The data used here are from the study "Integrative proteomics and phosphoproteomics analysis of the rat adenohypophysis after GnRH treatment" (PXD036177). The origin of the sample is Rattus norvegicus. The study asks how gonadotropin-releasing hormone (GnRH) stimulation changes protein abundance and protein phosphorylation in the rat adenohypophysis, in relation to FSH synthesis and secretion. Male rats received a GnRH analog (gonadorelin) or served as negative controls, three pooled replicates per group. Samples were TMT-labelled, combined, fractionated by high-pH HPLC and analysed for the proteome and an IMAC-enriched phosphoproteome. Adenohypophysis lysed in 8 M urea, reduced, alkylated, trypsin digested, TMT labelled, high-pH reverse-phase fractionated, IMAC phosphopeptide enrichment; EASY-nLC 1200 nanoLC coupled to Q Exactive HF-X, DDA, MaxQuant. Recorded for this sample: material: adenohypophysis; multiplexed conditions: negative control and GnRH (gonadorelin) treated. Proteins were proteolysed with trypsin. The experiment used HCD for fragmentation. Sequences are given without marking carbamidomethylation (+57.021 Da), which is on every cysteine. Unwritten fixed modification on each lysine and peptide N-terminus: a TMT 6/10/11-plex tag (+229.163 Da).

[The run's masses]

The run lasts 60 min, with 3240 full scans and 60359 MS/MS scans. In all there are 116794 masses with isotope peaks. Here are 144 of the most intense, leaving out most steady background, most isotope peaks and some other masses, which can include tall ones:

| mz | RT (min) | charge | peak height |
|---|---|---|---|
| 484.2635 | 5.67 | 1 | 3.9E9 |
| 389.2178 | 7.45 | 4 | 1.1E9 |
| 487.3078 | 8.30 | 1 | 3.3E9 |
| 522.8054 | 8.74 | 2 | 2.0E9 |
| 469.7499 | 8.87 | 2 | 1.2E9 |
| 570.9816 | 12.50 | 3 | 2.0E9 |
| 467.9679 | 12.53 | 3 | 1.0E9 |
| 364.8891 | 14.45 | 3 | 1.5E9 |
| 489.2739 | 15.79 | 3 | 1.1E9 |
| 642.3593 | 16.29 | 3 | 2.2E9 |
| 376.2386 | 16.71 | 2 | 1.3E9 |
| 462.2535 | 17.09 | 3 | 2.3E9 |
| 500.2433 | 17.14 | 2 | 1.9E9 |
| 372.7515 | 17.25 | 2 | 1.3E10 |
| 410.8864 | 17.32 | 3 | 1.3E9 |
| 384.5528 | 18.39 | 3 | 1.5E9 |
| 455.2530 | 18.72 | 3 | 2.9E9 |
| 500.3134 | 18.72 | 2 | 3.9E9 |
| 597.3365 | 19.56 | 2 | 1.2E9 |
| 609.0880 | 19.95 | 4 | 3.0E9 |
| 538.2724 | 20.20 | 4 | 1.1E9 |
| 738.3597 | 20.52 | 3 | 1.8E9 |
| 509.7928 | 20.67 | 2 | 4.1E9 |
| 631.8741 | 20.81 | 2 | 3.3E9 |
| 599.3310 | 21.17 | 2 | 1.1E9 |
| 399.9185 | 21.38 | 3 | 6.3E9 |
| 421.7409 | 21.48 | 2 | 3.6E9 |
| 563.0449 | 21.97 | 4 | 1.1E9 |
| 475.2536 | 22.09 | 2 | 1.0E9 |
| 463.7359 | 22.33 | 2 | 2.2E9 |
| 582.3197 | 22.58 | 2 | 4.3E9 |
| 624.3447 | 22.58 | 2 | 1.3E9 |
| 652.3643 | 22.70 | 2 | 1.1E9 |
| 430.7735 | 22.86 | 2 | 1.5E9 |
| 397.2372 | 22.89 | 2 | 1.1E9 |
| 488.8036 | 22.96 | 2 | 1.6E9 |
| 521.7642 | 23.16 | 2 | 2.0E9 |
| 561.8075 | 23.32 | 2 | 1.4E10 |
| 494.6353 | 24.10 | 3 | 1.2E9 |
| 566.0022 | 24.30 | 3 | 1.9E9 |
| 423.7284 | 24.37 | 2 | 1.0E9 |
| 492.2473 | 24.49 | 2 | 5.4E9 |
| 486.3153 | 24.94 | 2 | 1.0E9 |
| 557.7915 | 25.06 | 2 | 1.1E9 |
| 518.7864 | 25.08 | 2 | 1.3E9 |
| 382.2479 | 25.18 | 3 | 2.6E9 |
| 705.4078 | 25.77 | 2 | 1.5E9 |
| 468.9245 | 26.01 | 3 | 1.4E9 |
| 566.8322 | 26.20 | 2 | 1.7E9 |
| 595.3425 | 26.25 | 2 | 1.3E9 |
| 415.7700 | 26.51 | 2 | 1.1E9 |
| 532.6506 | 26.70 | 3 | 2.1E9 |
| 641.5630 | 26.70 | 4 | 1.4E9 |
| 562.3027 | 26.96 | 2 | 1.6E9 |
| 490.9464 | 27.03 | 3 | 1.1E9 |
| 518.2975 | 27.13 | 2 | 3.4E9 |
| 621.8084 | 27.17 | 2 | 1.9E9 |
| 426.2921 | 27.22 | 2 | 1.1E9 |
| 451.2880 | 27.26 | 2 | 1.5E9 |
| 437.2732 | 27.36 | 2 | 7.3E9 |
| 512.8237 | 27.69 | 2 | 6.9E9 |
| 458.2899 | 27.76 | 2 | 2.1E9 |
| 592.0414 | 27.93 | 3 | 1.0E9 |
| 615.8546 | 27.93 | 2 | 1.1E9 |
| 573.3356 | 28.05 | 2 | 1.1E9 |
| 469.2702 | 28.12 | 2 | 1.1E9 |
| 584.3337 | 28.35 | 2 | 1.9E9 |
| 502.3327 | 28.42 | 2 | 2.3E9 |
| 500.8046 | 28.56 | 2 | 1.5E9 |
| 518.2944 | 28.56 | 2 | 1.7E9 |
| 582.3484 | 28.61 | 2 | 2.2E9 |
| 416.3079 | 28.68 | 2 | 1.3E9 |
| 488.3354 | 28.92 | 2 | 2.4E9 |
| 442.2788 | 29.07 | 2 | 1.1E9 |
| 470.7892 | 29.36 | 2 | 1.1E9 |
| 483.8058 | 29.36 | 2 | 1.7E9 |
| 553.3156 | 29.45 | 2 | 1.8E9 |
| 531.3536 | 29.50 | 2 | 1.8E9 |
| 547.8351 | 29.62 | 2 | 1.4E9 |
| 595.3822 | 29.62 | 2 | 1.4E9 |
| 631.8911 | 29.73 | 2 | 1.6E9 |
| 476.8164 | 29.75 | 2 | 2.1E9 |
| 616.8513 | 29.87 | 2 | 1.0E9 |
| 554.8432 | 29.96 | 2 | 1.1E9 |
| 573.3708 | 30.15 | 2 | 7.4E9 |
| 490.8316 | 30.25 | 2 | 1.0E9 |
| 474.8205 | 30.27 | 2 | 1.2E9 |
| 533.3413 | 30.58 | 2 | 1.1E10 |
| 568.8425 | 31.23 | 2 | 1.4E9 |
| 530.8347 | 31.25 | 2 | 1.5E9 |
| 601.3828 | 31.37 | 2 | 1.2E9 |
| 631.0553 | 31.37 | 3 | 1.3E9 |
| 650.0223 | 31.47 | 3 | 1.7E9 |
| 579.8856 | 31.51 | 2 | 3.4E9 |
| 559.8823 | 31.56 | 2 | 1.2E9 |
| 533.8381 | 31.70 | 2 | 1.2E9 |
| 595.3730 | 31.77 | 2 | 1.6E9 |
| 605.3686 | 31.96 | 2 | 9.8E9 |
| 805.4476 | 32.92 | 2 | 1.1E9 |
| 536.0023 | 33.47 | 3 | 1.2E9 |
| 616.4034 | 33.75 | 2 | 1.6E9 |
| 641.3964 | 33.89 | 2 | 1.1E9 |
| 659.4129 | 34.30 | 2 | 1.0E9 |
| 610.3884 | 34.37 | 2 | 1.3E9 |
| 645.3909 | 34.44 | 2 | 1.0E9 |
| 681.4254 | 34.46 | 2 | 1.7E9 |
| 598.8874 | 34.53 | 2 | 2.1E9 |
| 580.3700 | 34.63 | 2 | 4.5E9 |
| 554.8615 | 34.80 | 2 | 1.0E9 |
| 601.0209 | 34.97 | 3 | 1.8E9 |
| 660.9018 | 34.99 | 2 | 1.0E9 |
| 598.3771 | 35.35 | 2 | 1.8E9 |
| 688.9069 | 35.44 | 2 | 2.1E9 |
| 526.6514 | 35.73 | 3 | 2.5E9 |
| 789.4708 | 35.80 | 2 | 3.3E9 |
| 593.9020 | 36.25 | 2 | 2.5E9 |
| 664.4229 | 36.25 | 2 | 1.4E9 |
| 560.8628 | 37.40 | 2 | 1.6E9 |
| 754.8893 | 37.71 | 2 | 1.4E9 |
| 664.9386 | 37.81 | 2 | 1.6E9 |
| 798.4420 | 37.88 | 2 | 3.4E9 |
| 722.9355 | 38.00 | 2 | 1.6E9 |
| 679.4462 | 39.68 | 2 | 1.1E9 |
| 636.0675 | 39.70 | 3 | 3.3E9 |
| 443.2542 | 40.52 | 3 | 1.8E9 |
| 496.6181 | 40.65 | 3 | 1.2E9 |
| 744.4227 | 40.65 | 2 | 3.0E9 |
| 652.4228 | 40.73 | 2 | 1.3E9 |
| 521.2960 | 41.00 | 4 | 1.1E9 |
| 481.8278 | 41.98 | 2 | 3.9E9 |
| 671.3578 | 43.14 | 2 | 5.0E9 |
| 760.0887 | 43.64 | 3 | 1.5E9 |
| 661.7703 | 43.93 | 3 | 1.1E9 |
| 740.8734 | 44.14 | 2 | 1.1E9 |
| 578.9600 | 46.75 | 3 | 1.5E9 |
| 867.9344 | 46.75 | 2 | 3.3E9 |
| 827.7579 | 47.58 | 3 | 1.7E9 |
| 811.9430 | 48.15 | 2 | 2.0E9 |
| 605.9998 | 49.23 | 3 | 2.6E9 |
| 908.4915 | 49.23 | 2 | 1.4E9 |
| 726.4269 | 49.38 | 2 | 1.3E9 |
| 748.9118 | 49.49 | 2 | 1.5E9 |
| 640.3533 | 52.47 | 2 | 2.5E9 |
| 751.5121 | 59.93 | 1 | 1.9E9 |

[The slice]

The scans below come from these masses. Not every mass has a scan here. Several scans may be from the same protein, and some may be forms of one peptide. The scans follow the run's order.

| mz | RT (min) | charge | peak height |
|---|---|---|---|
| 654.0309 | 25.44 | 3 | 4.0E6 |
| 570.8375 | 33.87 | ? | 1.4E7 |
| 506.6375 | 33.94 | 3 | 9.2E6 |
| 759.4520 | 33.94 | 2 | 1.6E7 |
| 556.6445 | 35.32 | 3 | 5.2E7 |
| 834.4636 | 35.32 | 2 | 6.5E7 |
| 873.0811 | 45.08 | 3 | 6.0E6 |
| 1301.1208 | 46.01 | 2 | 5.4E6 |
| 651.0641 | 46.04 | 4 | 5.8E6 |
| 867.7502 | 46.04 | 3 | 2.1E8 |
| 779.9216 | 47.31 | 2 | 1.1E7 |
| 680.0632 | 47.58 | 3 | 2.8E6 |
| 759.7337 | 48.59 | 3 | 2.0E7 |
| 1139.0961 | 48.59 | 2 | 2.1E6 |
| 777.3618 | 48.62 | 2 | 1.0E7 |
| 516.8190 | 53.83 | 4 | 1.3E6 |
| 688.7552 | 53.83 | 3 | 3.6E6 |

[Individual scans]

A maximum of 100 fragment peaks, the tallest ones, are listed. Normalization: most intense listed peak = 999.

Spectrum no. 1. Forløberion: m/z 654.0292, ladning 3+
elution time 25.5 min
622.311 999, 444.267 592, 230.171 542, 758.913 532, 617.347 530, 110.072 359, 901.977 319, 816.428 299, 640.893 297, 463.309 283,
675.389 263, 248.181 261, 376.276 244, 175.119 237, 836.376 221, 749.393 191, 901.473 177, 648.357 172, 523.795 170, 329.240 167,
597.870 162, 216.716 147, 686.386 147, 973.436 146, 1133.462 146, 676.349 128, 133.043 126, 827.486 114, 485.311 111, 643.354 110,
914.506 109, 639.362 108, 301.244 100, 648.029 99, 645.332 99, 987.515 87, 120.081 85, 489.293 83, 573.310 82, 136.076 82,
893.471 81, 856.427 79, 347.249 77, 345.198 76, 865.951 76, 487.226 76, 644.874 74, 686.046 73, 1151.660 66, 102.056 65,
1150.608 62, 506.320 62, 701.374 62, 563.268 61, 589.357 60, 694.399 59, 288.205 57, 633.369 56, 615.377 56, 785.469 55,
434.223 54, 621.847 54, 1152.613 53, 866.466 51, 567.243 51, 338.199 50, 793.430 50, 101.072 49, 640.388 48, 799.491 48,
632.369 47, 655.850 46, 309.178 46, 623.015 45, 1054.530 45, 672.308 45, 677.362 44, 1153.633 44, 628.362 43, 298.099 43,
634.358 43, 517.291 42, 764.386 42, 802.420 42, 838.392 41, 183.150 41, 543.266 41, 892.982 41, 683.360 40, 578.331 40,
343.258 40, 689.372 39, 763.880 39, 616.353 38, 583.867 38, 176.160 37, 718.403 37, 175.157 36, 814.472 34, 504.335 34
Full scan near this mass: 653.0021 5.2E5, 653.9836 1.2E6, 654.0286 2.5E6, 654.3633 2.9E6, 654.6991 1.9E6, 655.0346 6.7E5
Possible sequences: {"VN[+0.9840]EIVETNRPDSK": "firm, 99%"}
Protein: 26S proteasome non-ATPase regulatory subunit 6 (Psmd6, Q6PCT9)
Peak annotations: 102.056 is immonium E; 230.171 is cleaved tag; 301.244 is a1; 329.240 is b1; 338.199 is y4++; 376.276 is y1; 444.267 is b2; 463.309 is y2; 523.795 is y7++; 573.310 is b3; 578.331 is y3; 643.354 is b9++; 648.029 is parent-H2O+++; 648.357 is parent-NH3+++; 675.389 is y4; 683.360 is b10-NH3++; 694.399 is y10++; 749.393 is b11++; 758.913 is y11++; 785.469 is b5; 814.472 is y5-NH3; 816.428 is y12++; 914.506 is b6

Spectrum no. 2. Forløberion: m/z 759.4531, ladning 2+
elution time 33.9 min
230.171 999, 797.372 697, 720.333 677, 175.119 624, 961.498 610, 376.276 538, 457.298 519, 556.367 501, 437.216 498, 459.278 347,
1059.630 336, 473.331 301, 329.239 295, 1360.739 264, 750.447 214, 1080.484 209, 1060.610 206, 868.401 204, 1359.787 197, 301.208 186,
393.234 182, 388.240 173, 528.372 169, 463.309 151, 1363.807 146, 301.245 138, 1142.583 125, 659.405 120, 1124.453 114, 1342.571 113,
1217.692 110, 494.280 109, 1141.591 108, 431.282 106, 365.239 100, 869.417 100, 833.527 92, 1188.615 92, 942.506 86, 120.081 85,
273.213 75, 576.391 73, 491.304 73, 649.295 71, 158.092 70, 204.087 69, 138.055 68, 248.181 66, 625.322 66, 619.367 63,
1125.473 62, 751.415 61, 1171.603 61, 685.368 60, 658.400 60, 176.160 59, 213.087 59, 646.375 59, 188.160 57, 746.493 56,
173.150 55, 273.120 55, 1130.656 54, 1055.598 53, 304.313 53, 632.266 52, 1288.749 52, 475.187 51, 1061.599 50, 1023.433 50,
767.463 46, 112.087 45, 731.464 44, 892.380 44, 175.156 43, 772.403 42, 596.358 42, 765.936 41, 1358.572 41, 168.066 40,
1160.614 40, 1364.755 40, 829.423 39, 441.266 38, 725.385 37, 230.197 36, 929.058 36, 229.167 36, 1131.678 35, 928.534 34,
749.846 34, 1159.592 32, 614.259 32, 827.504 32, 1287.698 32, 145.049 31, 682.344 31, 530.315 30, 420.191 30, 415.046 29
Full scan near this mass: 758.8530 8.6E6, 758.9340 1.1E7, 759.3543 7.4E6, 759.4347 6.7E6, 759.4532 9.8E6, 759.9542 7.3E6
Possible sequences: {"ASAPESGLLSK": "firm, 99%"}
Protein: Isochorismatase domain-containing protein 1 (Isoc1, Q6I7R3)
Peak annotations: 230.171 is cleaved tag; 273.213 is a1; 301.208 is b1; 365.239 is y5-NH3++; 376.276 is y1; 388.240 is b2; 431.282 is a3; 441.266 is b3-H2O; 459.278 is b3; 463.309 is y2; 530.315 is y8++; 576.391 is y3; 685.368 is b5; 746.493 is y5; 750.447 is parent-H2O++; 772.403 is b6; 829.423 is b7; 833.527 is y6; 942.506 is b8; 1055.598 is b9; 1059.630 is y8; 1130.656 is y9; 1217.692 is y10
Apparently also in the isolation window: YTMGDAPDFDR, charge 2, m/z 758.85; its peaks: 175.119 is y1; 437.216 is y3; 494.280 is b2; 625.322 is b3; 649.295 is y5; 682.344 is b4; 720.333 is y6; 797.372 is b5; 868.401 is b6; 892.380 is y8; 1080.484 is b8

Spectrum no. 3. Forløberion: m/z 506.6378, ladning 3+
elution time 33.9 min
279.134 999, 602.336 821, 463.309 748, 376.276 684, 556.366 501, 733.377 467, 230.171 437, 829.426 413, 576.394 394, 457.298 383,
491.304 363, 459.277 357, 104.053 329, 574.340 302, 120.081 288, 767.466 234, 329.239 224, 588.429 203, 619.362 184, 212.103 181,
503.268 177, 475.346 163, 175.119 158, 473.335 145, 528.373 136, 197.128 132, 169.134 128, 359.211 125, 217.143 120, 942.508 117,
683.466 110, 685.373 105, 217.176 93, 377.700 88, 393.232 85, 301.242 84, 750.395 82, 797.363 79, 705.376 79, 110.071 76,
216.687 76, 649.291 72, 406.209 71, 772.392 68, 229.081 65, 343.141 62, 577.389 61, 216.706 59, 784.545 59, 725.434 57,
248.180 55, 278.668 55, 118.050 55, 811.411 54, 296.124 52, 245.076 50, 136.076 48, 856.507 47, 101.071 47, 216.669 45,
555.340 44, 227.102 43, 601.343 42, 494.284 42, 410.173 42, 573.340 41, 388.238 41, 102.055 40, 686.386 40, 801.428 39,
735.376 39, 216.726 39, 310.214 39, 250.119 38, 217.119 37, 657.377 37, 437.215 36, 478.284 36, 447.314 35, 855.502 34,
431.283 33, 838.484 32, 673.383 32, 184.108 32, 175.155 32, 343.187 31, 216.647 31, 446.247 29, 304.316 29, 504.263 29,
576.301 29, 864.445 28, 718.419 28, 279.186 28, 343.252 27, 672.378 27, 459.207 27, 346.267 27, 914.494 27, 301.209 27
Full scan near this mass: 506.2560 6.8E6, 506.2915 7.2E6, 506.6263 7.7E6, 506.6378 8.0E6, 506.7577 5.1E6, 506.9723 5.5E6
Same neutral mass as scan 2, in a different charge state and at about the same time. Recurring here: scan 2's b3, b5, b6, b7, b8, y1, y2 and y3.
Possible sequences: {"ASAPESGLLSK": "firm, 99%"}
Protein: Isochorismatase domain-containing protein 1 (Isoc1, Q6I7R3)
Peak annotations: 102.055 is immonium E; 230.171 is cleaved tag; 301.209 is b1; 376.276 is y1; 388.238 is b2; 431.283 is a3; 459.277 is b3; 463.309 is y2; 576.394 is y3; 657.377 is a5; 685.373 is b5; 772.392 is b6; 801.428 is a7; 811.411 is b7-H2O; 829.426 is b7; 942.508 is b8
Apparently also in the isolation window: VQVPNMQDK, charge 3, m/z 506.29; its peaks: 457.298 is b2; 491.304 is y2; 556.366 is b3; 619.362 is y3; 767.466 is b5; 864.445 is y5

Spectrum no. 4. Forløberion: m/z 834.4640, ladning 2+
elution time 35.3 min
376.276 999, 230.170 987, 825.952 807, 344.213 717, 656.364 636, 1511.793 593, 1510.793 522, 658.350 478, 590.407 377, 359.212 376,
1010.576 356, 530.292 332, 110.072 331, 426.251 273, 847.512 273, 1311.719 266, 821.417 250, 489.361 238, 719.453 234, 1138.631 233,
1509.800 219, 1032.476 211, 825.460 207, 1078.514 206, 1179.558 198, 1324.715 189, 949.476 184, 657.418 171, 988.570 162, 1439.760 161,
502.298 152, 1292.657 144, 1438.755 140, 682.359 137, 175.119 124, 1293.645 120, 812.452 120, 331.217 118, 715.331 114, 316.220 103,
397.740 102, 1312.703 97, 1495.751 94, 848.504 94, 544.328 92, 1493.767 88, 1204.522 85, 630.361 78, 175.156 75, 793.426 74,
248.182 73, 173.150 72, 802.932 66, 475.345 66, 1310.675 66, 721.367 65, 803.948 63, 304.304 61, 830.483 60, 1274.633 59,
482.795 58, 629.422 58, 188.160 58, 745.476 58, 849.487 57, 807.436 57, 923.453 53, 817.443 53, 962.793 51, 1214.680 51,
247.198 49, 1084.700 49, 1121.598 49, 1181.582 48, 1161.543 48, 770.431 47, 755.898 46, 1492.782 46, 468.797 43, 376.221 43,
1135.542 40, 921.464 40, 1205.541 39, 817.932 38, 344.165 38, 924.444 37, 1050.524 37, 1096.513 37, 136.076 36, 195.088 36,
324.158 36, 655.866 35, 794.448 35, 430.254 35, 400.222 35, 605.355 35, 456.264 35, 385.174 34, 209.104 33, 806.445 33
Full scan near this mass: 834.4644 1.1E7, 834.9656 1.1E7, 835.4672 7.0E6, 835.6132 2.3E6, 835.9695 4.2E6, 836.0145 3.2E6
Possible sequences: {"NWQYQETIK": "firm, 99%"}
Protein: 26S proteasome non-ATPase regulatory subunit 6 (Psmd6, Q6PCT9)
Peak annotations: 136.076 is immonium Y; 230.170 is cleaved tag; 316.220 is a1; 344.213 is b1; 376.276 is y1; 489.361 is y2; 502.298 is a2; 530.292 is b2; 590.407 is y3; 630.361 is a3; 658.350 is b3; 719.453 is y4; 793.426 is a4; 821.417 is b4; 825.460 is parent-H2O++; 825.952 is parent-NH3++; 830.483 is y5-NH3; 847.512 is y5; 949.476 is b5; 1010.576 is y6; 1050.524 is a6; 1078.514 is b6; 1121.598 is y7-NH3; 1138.631 is y7; 1161.543 is b7-H2O; 1179.558 is b7; 1274.633 is b8-H2O; 1292.657 is b8; 1324.715 is y8

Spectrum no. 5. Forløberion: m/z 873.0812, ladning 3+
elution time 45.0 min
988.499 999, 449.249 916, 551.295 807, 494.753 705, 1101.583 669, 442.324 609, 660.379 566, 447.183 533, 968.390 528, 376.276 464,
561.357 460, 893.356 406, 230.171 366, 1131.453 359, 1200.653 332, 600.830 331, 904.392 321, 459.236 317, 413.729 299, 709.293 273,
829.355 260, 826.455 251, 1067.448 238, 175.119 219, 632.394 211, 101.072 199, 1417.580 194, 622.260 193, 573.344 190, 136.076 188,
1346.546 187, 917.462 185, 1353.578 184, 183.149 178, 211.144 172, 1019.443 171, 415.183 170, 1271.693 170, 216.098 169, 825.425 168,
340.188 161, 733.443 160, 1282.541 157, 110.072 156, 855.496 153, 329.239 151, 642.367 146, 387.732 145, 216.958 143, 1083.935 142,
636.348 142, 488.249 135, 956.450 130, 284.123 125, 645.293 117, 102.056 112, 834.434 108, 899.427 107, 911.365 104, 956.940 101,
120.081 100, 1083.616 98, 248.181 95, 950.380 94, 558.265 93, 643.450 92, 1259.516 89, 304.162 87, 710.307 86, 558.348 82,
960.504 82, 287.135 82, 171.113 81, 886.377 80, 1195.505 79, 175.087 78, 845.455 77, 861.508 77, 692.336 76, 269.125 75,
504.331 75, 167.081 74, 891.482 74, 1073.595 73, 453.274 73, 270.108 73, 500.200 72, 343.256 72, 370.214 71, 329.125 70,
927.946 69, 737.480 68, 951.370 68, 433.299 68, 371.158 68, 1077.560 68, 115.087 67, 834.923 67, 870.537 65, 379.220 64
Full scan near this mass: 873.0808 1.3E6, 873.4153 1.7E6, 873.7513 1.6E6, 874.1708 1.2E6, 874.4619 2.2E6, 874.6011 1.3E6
Possible sequences: {"LTESPCALVASQYGW[+15.9949]SGNM[+15.9949]ER": "fair, 75%"}
Protein: Endoplasmin (Hsp90b1, Q66HD0), if the peptide is right
Peak annotations: 101.072 is immonium Q; 102.056 is immonium E; 136.076 is immonium Y; 175.119 is y1; 230.171 is cleaved tag; 287.135 is y2-NH3; 304.162 is y2; 343.256 is b1; 415.183 is int TESP; 447.183 is y7-H2O++; 558.265 is y5-CH4SO; 573.344 is b3; 622.260 is y5; 642.367 is b4-H2O; 645.293 is y6-CH4SO; 660.379 is b4; 709.293 is y6; 893.356 is y7-H2O; 904.392 is y8-CH4SO; 911.365 is y7; 917.462 is b6; 950.380 is y8-H2O; 951.370 is y8-NH3; 960.504 is a7; 968.390 is y8; 988.499 is b7; 1073.595 is a8; 1101.583 is b8; 1131.453 is y9; 1200.653 is b9; 1259.516 is y10; 1271.693 is b10; 1282.541 is y11-CH4SO; 1346.546 is y11; 1353.578 is y12-CH4SO; 1417.580 is y12

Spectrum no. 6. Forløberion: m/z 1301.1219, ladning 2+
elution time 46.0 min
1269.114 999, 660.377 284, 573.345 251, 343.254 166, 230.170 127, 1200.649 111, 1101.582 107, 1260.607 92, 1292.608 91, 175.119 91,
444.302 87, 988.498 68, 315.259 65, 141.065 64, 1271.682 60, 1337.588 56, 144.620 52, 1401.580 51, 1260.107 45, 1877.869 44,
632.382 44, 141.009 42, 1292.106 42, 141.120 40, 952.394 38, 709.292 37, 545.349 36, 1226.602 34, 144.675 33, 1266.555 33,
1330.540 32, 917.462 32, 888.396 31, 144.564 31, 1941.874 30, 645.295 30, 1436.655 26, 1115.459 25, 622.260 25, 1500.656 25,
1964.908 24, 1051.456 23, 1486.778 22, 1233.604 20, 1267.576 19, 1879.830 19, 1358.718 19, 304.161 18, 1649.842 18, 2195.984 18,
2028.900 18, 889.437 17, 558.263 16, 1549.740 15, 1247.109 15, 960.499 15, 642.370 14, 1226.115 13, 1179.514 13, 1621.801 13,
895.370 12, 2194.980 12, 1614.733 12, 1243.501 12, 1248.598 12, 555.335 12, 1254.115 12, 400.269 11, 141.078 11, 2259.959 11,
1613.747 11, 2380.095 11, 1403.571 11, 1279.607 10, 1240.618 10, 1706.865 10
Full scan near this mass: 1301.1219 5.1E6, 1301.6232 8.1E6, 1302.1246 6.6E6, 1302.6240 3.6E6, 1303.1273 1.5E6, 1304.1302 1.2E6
Possible sequences: {"LTESPCALVASQYGWSGNM[+15.9949]ER": "firm, 99%"}
Protein: Endoplasmin (Hsp90b1, Q66HD0)
Peak annotations: 175.119 is y1; 230.170 is cleaved tag; 304.161 is y2; 315.259 is a1; 343.254 is b1; 444.302 is b2; 545.349 is a3; 555.335 is b3-H2O; 558.263 is y5-CH4SO; 573.345 is b3; 622.260 is y5; 632.382 is a4; 642.370 is b4-H2O; 645.295 is y6-CH4SO; 660.377 is b4; 709.292 is y6; 888.396 is y8-CH4SO; 895.370 is y7; 917.462 is b6; 952.394 is y8; 960.499 is a7; 988.498 is b7; 1051.456 is y9-CH4SO; 1101.582 is b8; 1115.459 is y9; 1179.514 is y10-CH4SO; 1200.649 is b9; 1266.555 is y11-CH4SO; 1269.114 is parent-CH4SO++; 1271.682 is b10; 1292.106 is parent-H2O++; 1292.608 is parent-NH3++; 1330.540 is y11; 1337.588 is y12-CH4SO; 1358.718 is b11; 1401.580 is y12; 1436.655 is y13-CH4SO; 1486.778 is b12; 1500.656 is y13; 1549.740 is y14-CH4SO; 1613.747 is y14; 1649.842 is b13; 1706.865 is b14; 1877.869 is y17-CH4SO; 1941.874 is y17; 2028.900 is y18; 2194.980 is y20-CH4SO; 2195.984 is y20-CH4SO isotope

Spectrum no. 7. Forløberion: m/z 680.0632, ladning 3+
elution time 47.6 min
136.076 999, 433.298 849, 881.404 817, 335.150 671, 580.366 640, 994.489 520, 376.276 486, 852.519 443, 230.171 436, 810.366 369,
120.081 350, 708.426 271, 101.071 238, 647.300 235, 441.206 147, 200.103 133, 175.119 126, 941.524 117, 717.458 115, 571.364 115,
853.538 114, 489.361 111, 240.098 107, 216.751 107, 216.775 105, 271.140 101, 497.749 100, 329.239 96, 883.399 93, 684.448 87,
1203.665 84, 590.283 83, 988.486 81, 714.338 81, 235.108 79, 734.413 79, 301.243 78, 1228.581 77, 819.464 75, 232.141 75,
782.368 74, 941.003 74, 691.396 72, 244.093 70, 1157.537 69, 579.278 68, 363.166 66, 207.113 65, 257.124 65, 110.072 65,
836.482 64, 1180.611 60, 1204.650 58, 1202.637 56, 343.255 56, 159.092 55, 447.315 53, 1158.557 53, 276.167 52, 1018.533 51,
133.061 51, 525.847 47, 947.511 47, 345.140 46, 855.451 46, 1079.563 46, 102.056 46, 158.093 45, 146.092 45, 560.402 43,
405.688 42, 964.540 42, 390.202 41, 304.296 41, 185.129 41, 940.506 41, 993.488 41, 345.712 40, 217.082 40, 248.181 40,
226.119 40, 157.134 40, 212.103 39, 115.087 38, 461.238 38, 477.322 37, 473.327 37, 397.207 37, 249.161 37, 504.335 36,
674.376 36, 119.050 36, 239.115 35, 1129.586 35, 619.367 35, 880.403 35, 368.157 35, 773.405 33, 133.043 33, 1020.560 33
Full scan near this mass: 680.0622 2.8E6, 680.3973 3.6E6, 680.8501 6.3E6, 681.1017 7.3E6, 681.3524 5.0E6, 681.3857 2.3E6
Possible sequences: {"VIELPLRPQLSLDCR": "good, 90%"}
Protein: Serine/threonine-protein kinase ULK3 (Ulk3, D3ZHP7)
Peak annotations: 101.071 is immonium Q; 102.056 is immonium E; 133.043 is immonium C(cam); 158.093 is y1-NH3; 175.119 is y1; 217.082 is y3-NH3++; 230.171 is cleaved tag; 301.243 is a1; 329.239 is b1; 335.150 is y2; 525.847 is b7++; 571.364 is b3; 684.448 is b4; 734.413 is y12++; 852.519 is b13++; 988.486 is y8

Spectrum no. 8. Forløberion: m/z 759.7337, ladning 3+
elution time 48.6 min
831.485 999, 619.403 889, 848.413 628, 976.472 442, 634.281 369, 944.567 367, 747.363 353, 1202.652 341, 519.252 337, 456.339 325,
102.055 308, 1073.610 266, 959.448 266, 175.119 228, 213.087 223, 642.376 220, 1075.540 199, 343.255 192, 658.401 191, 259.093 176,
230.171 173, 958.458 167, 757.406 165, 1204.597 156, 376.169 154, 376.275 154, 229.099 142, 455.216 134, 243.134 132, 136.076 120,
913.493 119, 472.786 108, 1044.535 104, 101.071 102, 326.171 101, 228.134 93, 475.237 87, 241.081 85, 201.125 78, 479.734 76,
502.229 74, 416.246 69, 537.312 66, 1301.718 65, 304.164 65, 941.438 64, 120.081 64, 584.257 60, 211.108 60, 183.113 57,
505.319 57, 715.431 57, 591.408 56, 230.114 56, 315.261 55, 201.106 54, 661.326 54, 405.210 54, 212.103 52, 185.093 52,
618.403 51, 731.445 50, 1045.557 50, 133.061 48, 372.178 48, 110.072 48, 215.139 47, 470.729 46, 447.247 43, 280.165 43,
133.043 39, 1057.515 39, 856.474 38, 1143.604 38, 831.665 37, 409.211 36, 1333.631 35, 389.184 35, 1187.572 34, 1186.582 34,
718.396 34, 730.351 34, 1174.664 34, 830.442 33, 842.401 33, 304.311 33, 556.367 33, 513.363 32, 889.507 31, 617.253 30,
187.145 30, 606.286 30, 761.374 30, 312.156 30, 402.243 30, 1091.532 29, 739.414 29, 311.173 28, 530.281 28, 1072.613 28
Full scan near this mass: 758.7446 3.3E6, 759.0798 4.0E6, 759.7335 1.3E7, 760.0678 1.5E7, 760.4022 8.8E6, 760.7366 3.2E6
Possible sequences: {"ILYPDLEEVQTLDNTER": "firm, 99%"}
Protein: Deoxyuridine 5'-triphosphate nucleotidohydrolase (Dut, P70583)
Peak annotations: 101.071 is immonium Q; 102.055 is immonium E; 136.076 is immonium Y; 175.119 is y1; 185.093 is int PD-CO; 187.145 is int TL-CO; 212.103 is int QT-H2O; 213.087 is int PD; 215.139 is int TL; 228.134 is int VQ; 230.114 is int QT; 230.171 is cleaved tag; 241.081 is int EE-H2O; 243.134 is int LE; 259.093 is int EE; 304.164 is y2; 315.261 is a1; 326.171 is int PDL; 343.255 is b1; 372.178 is int LEE; 405.210 is y3; 455.216 is int PDLE; 456.339 is b2; 479.734 is y8-H2O++; 502.229 is y4-NH3; 519.252 is y4; 584.257 is int PDLEE; 591.408 is a3; 617.253 is y5-NH3; 619.403 is b3; 634.281 is y5; 747.363 is y6; 831.485 is b5; 848.413 is y7; 944.567 is b6; 958.458 is y8-H2O; 959.448 is y8-NH3; 976.472 is y8; 1073.610 is b7; 1075.540 is y9; 1174.664 is a8; 1186.582 is y10-H2O; 1202.652 is b8; 1301.718 is b9; 1333.631 is y11

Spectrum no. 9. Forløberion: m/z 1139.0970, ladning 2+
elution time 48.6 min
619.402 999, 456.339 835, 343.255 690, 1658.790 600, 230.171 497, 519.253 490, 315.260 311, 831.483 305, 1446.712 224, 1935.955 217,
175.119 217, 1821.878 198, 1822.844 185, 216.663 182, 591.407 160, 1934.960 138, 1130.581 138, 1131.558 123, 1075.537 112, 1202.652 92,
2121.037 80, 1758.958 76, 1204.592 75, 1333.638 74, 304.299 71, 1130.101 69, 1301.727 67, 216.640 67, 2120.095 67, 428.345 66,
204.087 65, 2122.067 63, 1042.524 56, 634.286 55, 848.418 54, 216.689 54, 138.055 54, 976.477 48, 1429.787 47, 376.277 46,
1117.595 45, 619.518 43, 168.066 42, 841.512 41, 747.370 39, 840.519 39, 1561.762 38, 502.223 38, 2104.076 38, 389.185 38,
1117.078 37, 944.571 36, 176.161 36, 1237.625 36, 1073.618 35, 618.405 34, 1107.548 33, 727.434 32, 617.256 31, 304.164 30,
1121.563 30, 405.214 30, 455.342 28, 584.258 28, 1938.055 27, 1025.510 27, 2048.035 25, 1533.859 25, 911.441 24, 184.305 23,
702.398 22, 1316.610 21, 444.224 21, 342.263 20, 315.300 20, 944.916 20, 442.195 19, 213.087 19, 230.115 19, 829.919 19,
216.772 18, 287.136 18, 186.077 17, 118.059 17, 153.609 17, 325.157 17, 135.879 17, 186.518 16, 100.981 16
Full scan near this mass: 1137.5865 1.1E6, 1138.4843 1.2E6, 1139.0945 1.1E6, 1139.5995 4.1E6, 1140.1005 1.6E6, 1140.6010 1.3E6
Same neutral mass as scan 8, at another charge and at about the same time. The peaks in common include scan 8's y3, y4, y5, y6, y7, y8, y9 and y11.
Possible sequences: {"ILYPDLEEVQTLDNTER": "firm, 99%"}
Protein: Deoxyuridine 5'-triphosphate nucleotidohydrolase (Dut, P70583)
Peak annotations: 175.119 is y1; 213.087 is int PD; 230.115 is int QT; 230.171 is cleaved tag; 287.136 is y2-NH3; 304.164 is y2; 315.260 is a1; 343.255 is b1; 405.214 is y3; 428.345 is a2; 456.339 is b2; 502.223 is y4-NH3; 519.253 is y4; 584.258 is int PDLEE; 591.407 is a3; 617.256 is y5-NH3; 619.402 is b3; 634.286 is y5; 747.370 is y6; 829.919 is y14++; 831.483 is b5; 848.418 is y7; 911.441 is y15++; 944.571 is b6; 976.477 is y8; 1073.618 is b7; 1075.537 is y9; 1130.101 is parent-H2O++; 1130.581 is parent-NH3++; 1202.652 is b8; 1204.592 is y10; 1301.727 is b9; 1316.610 is y11-NH3; 1333.638 is y11; 1429.787 is b10; 1446.712 is y12; 1561.762 is y13; 1658.790 is y14; 1758.958 is b13; 1821.878 is y15; 1934.960 is y16; 1935.955 is y16 isotope

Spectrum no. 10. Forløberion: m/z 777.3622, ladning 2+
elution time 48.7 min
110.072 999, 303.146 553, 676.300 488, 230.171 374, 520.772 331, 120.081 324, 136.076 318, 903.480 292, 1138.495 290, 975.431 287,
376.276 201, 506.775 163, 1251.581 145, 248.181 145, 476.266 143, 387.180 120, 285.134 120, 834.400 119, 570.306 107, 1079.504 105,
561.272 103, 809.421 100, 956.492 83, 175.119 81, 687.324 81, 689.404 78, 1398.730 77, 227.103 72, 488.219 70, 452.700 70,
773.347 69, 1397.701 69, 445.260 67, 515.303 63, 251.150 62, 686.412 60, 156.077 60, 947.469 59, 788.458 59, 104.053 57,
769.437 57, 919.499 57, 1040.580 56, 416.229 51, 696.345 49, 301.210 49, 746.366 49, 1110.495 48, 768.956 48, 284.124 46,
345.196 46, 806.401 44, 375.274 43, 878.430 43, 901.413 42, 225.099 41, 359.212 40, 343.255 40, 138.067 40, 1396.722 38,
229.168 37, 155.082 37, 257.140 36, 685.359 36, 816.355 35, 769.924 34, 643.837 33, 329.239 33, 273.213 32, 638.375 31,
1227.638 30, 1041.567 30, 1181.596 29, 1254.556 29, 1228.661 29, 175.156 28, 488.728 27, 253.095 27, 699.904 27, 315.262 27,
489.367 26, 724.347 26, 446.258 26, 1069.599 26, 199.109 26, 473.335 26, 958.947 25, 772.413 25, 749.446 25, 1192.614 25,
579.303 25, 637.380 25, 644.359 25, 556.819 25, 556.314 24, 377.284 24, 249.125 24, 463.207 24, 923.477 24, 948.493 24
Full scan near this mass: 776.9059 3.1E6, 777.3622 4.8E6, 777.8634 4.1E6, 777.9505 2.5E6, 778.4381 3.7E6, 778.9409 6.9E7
Possible sequences: {"ESDDPMAYIHF": "firm, 99%"}
Protein: Endoplasmin (Hsp90b1, Q66HD0)
Peak annotations: 104.053 is immonium M; 110.072 is immonium H; 120.081 is immonium F; 136.076 is immonium Y; 230.171 is cleaved tag; 251.150 is int IH; 285.134 is y2-H2O; 303.146 is y2; 359.212 is b1; 416.229 is y3; 488.219 is y8-H2O++; 561.272 is b3; 676.300 is b4; 773.347 is b5; 878.430 is y7; 975.431 is b7; 1110.495 is a8; 1138.495 is b8; 1251.581 is b9

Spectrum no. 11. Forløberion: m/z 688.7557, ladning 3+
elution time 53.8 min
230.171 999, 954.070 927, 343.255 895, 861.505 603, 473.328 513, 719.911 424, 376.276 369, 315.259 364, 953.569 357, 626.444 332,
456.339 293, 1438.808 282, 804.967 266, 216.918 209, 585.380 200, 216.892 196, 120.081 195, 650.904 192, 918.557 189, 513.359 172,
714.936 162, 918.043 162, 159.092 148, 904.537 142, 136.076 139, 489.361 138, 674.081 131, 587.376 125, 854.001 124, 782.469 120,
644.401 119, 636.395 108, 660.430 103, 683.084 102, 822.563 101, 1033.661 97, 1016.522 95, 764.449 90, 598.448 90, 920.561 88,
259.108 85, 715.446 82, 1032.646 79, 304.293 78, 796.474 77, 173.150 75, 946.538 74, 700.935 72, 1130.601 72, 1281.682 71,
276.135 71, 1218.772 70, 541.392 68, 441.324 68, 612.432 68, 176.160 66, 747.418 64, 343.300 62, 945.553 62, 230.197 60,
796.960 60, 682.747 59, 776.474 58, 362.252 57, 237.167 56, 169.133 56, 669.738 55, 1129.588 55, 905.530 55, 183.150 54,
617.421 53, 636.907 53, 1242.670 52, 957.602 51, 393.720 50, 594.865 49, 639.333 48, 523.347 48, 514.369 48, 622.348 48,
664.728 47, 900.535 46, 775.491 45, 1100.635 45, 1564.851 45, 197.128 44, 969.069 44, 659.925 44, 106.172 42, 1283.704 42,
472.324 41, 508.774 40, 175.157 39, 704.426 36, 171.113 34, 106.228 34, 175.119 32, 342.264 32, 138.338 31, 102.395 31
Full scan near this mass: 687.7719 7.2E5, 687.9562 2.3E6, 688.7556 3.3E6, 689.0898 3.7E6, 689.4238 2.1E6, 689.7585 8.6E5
Possible sequences: {"ILGIPVIITEQYPK plus a sodium ion in place of a proton (+21.982 Da), site not determined": "good, 90%"}
Protein: Isochorismatase domain-containing protein 1 (Isoc1, Q6I7R3)
Peak annotations: 136.076 is immonium Y; 169.133 is int PV-CO; 171.113 is int LG; 197.128 is int PV; 230.171 is cleaved tag; 237.167 is y2++; 315.259 is a1; 343.255 is b1; 376.276 is y1; 456.339 is b2; 473.328 is y2; 513.359 is b3; 598.448 is a4; 626.444 is b4; 636.395 is y3; 682.747 is parent-H2O+++; 683.084 is parent-NH3+++; 719.911 is y10++; 747.418 is y4-NH3; 764.449 is y4; 804.967 is y12++; 822.563 is b6; 861.505 is y13++; 1016.522 is y6; 1438.808 is y10

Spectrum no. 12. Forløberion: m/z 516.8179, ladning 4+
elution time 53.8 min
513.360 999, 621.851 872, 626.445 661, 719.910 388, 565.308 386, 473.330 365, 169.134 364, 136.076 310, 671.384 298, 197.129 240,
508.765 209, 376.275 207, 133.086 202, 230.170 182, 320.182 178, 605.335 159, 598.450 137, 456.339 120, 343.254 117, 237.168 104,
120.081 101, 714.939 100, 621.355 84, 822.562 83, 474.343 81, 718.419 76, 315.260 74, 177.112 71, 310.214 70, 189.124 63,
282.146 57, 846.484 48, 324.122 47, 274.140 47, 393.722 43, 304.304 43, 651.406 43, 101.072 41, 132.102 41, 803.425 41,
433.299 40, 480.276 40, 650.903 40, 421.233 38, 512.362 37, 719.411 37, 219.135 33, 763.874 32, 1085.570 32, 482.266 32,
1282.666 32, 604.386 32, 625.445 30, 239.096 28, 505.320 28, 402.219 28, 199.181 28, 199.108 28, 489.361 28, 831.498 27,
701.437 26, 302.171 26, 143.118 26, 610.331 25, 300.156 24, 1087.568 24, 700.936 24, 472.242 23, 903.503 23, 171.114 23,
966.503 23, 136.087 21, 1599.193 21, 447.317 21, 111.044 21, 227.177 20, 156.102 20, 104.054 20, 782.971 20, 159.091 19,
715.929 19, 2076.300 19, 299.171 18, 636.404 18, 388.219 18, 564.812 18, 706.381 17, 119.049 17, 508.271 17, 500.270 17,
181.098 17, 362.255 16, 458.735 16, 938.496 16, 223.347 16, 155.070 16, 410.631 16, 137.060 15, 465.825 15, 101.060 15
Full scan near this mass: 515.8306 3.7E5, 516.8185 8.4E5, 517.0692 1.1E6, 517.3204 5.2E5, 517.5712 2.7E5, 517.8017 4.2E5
The same neutral mass as scan 11, in a different charge state and at about the same time. Recurring here: scan 11's b2, b3, b4, b6, y1, y2, y2++ and y10++.
Possible sequences: {"ILGIPVIITEQYPK with a sodium ion in place of a proton (+21.982 Da) (unlocalised)": "good, 90%"}
Protein: Isochorismatase domain-containing protein 1 (Isoc1, Q6I7R3)
Peak annotations: 101.072 is immonium Q; 136.076 is immonium Y; 143.118 is int LG-CO; 169.134 is int PV-CO; 171.114 is int LG; 197.129 is int PV; 199.181 is int II-CO; 227.177 is int II; 230.170 is cleaved tag; 237.168 is y2++; 310.214 is int IPV; 315.260 is a1; 343.254 is b1; 376.275 is y1; 456.339 is b2; 473.330 is y2; 508.765 is y6++; 513.360 is b3; 565.308 is y7++; 598.450 is a4; 621.851 is y8++; 626.445 is b4; 671.384 is y9++; 719.910 is y10++; 822.562 is b6

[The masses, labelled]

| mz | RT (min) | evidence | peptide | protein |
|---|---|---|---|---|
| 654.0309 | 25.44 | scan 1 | VN[+0.9840]EIVETNRPDSK | Psmd6 |
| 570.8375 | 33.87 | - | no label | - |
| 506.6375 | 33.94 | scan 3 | ASAPESGLLSK | Isoc1 |
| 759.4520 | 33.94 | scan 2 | ASAPESGLLSK | Isoc1 |
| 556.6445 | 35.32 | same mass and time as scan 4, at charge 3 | NWQYQETIK | Psmd6 |
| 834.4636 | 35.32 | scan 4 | NWQYQETIK | Psmd6 |
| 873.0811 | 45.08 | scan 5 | LTESPCALVASQYGW[+15.9949]SGNM[+15.9949]ER (uncertain) | Hsp90b1, if the peptide is right |
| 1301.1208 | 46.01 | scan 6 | LTESPCALVASQYGWSGNM[+15.9949]ER | Hsp90b1 |
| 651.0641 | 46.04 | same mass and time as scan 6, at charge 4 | LTESPCALVASQYGWSGNM[+15.9949]ER | Hsp90b1 |
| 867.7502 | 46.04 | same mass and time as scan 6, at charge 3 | LTESPCALVASQYGWSGNM[+15.9949]ER | Hsp90b1 |
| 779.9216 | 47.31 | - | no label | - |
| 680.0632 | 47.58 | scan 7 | VIELPLRPQLSLDCR | Ulk3 |
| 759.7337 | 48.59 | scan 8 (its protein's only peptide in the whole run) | ILYPDLEEVQTLDNTER | Dut (rests on one peptide) |
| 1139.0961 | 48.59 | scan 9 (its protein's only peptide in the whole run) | ILYPDLEEVQTLDNTER | Dut (rests on one peptide) |
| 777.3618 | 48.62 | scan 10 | ESDDPMAYIHF | Hsp90b1 |
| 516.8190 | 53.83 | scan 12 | ILGIPVIITEQYPK and a sodium ion in place of a proton (+21.982 Da), position not fixed by the fragments | Isoc1 |
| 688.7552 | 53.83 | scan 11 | ILGIPVIITEQYPK + a sodium ion in place of a proton (+21.982 Da) (site open) | Isoc1 |

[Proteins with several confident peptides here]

- Scans 1 and 4: 2 peptides of 26S proteasome non-ATPase regulatory subunit 6 (Psmd6, Q6PCT9). These scans cover residues 350-371 of its 389 residues.
- Scans 2, 3, 11 and 12: 2 peptides of Isochorismatase domain-containing protein 1 (Isoc1, Q6I7R3). These scans cover residues 148-161 and 286-296 of its 297 residues.
- Scans 6 and 10: 2 peptides of Endoplasmin (Hsp90b1, Q66HD0). These scans cover residues 365-375 and 640-660 of its 804 residues. Scan 5 may belong here too.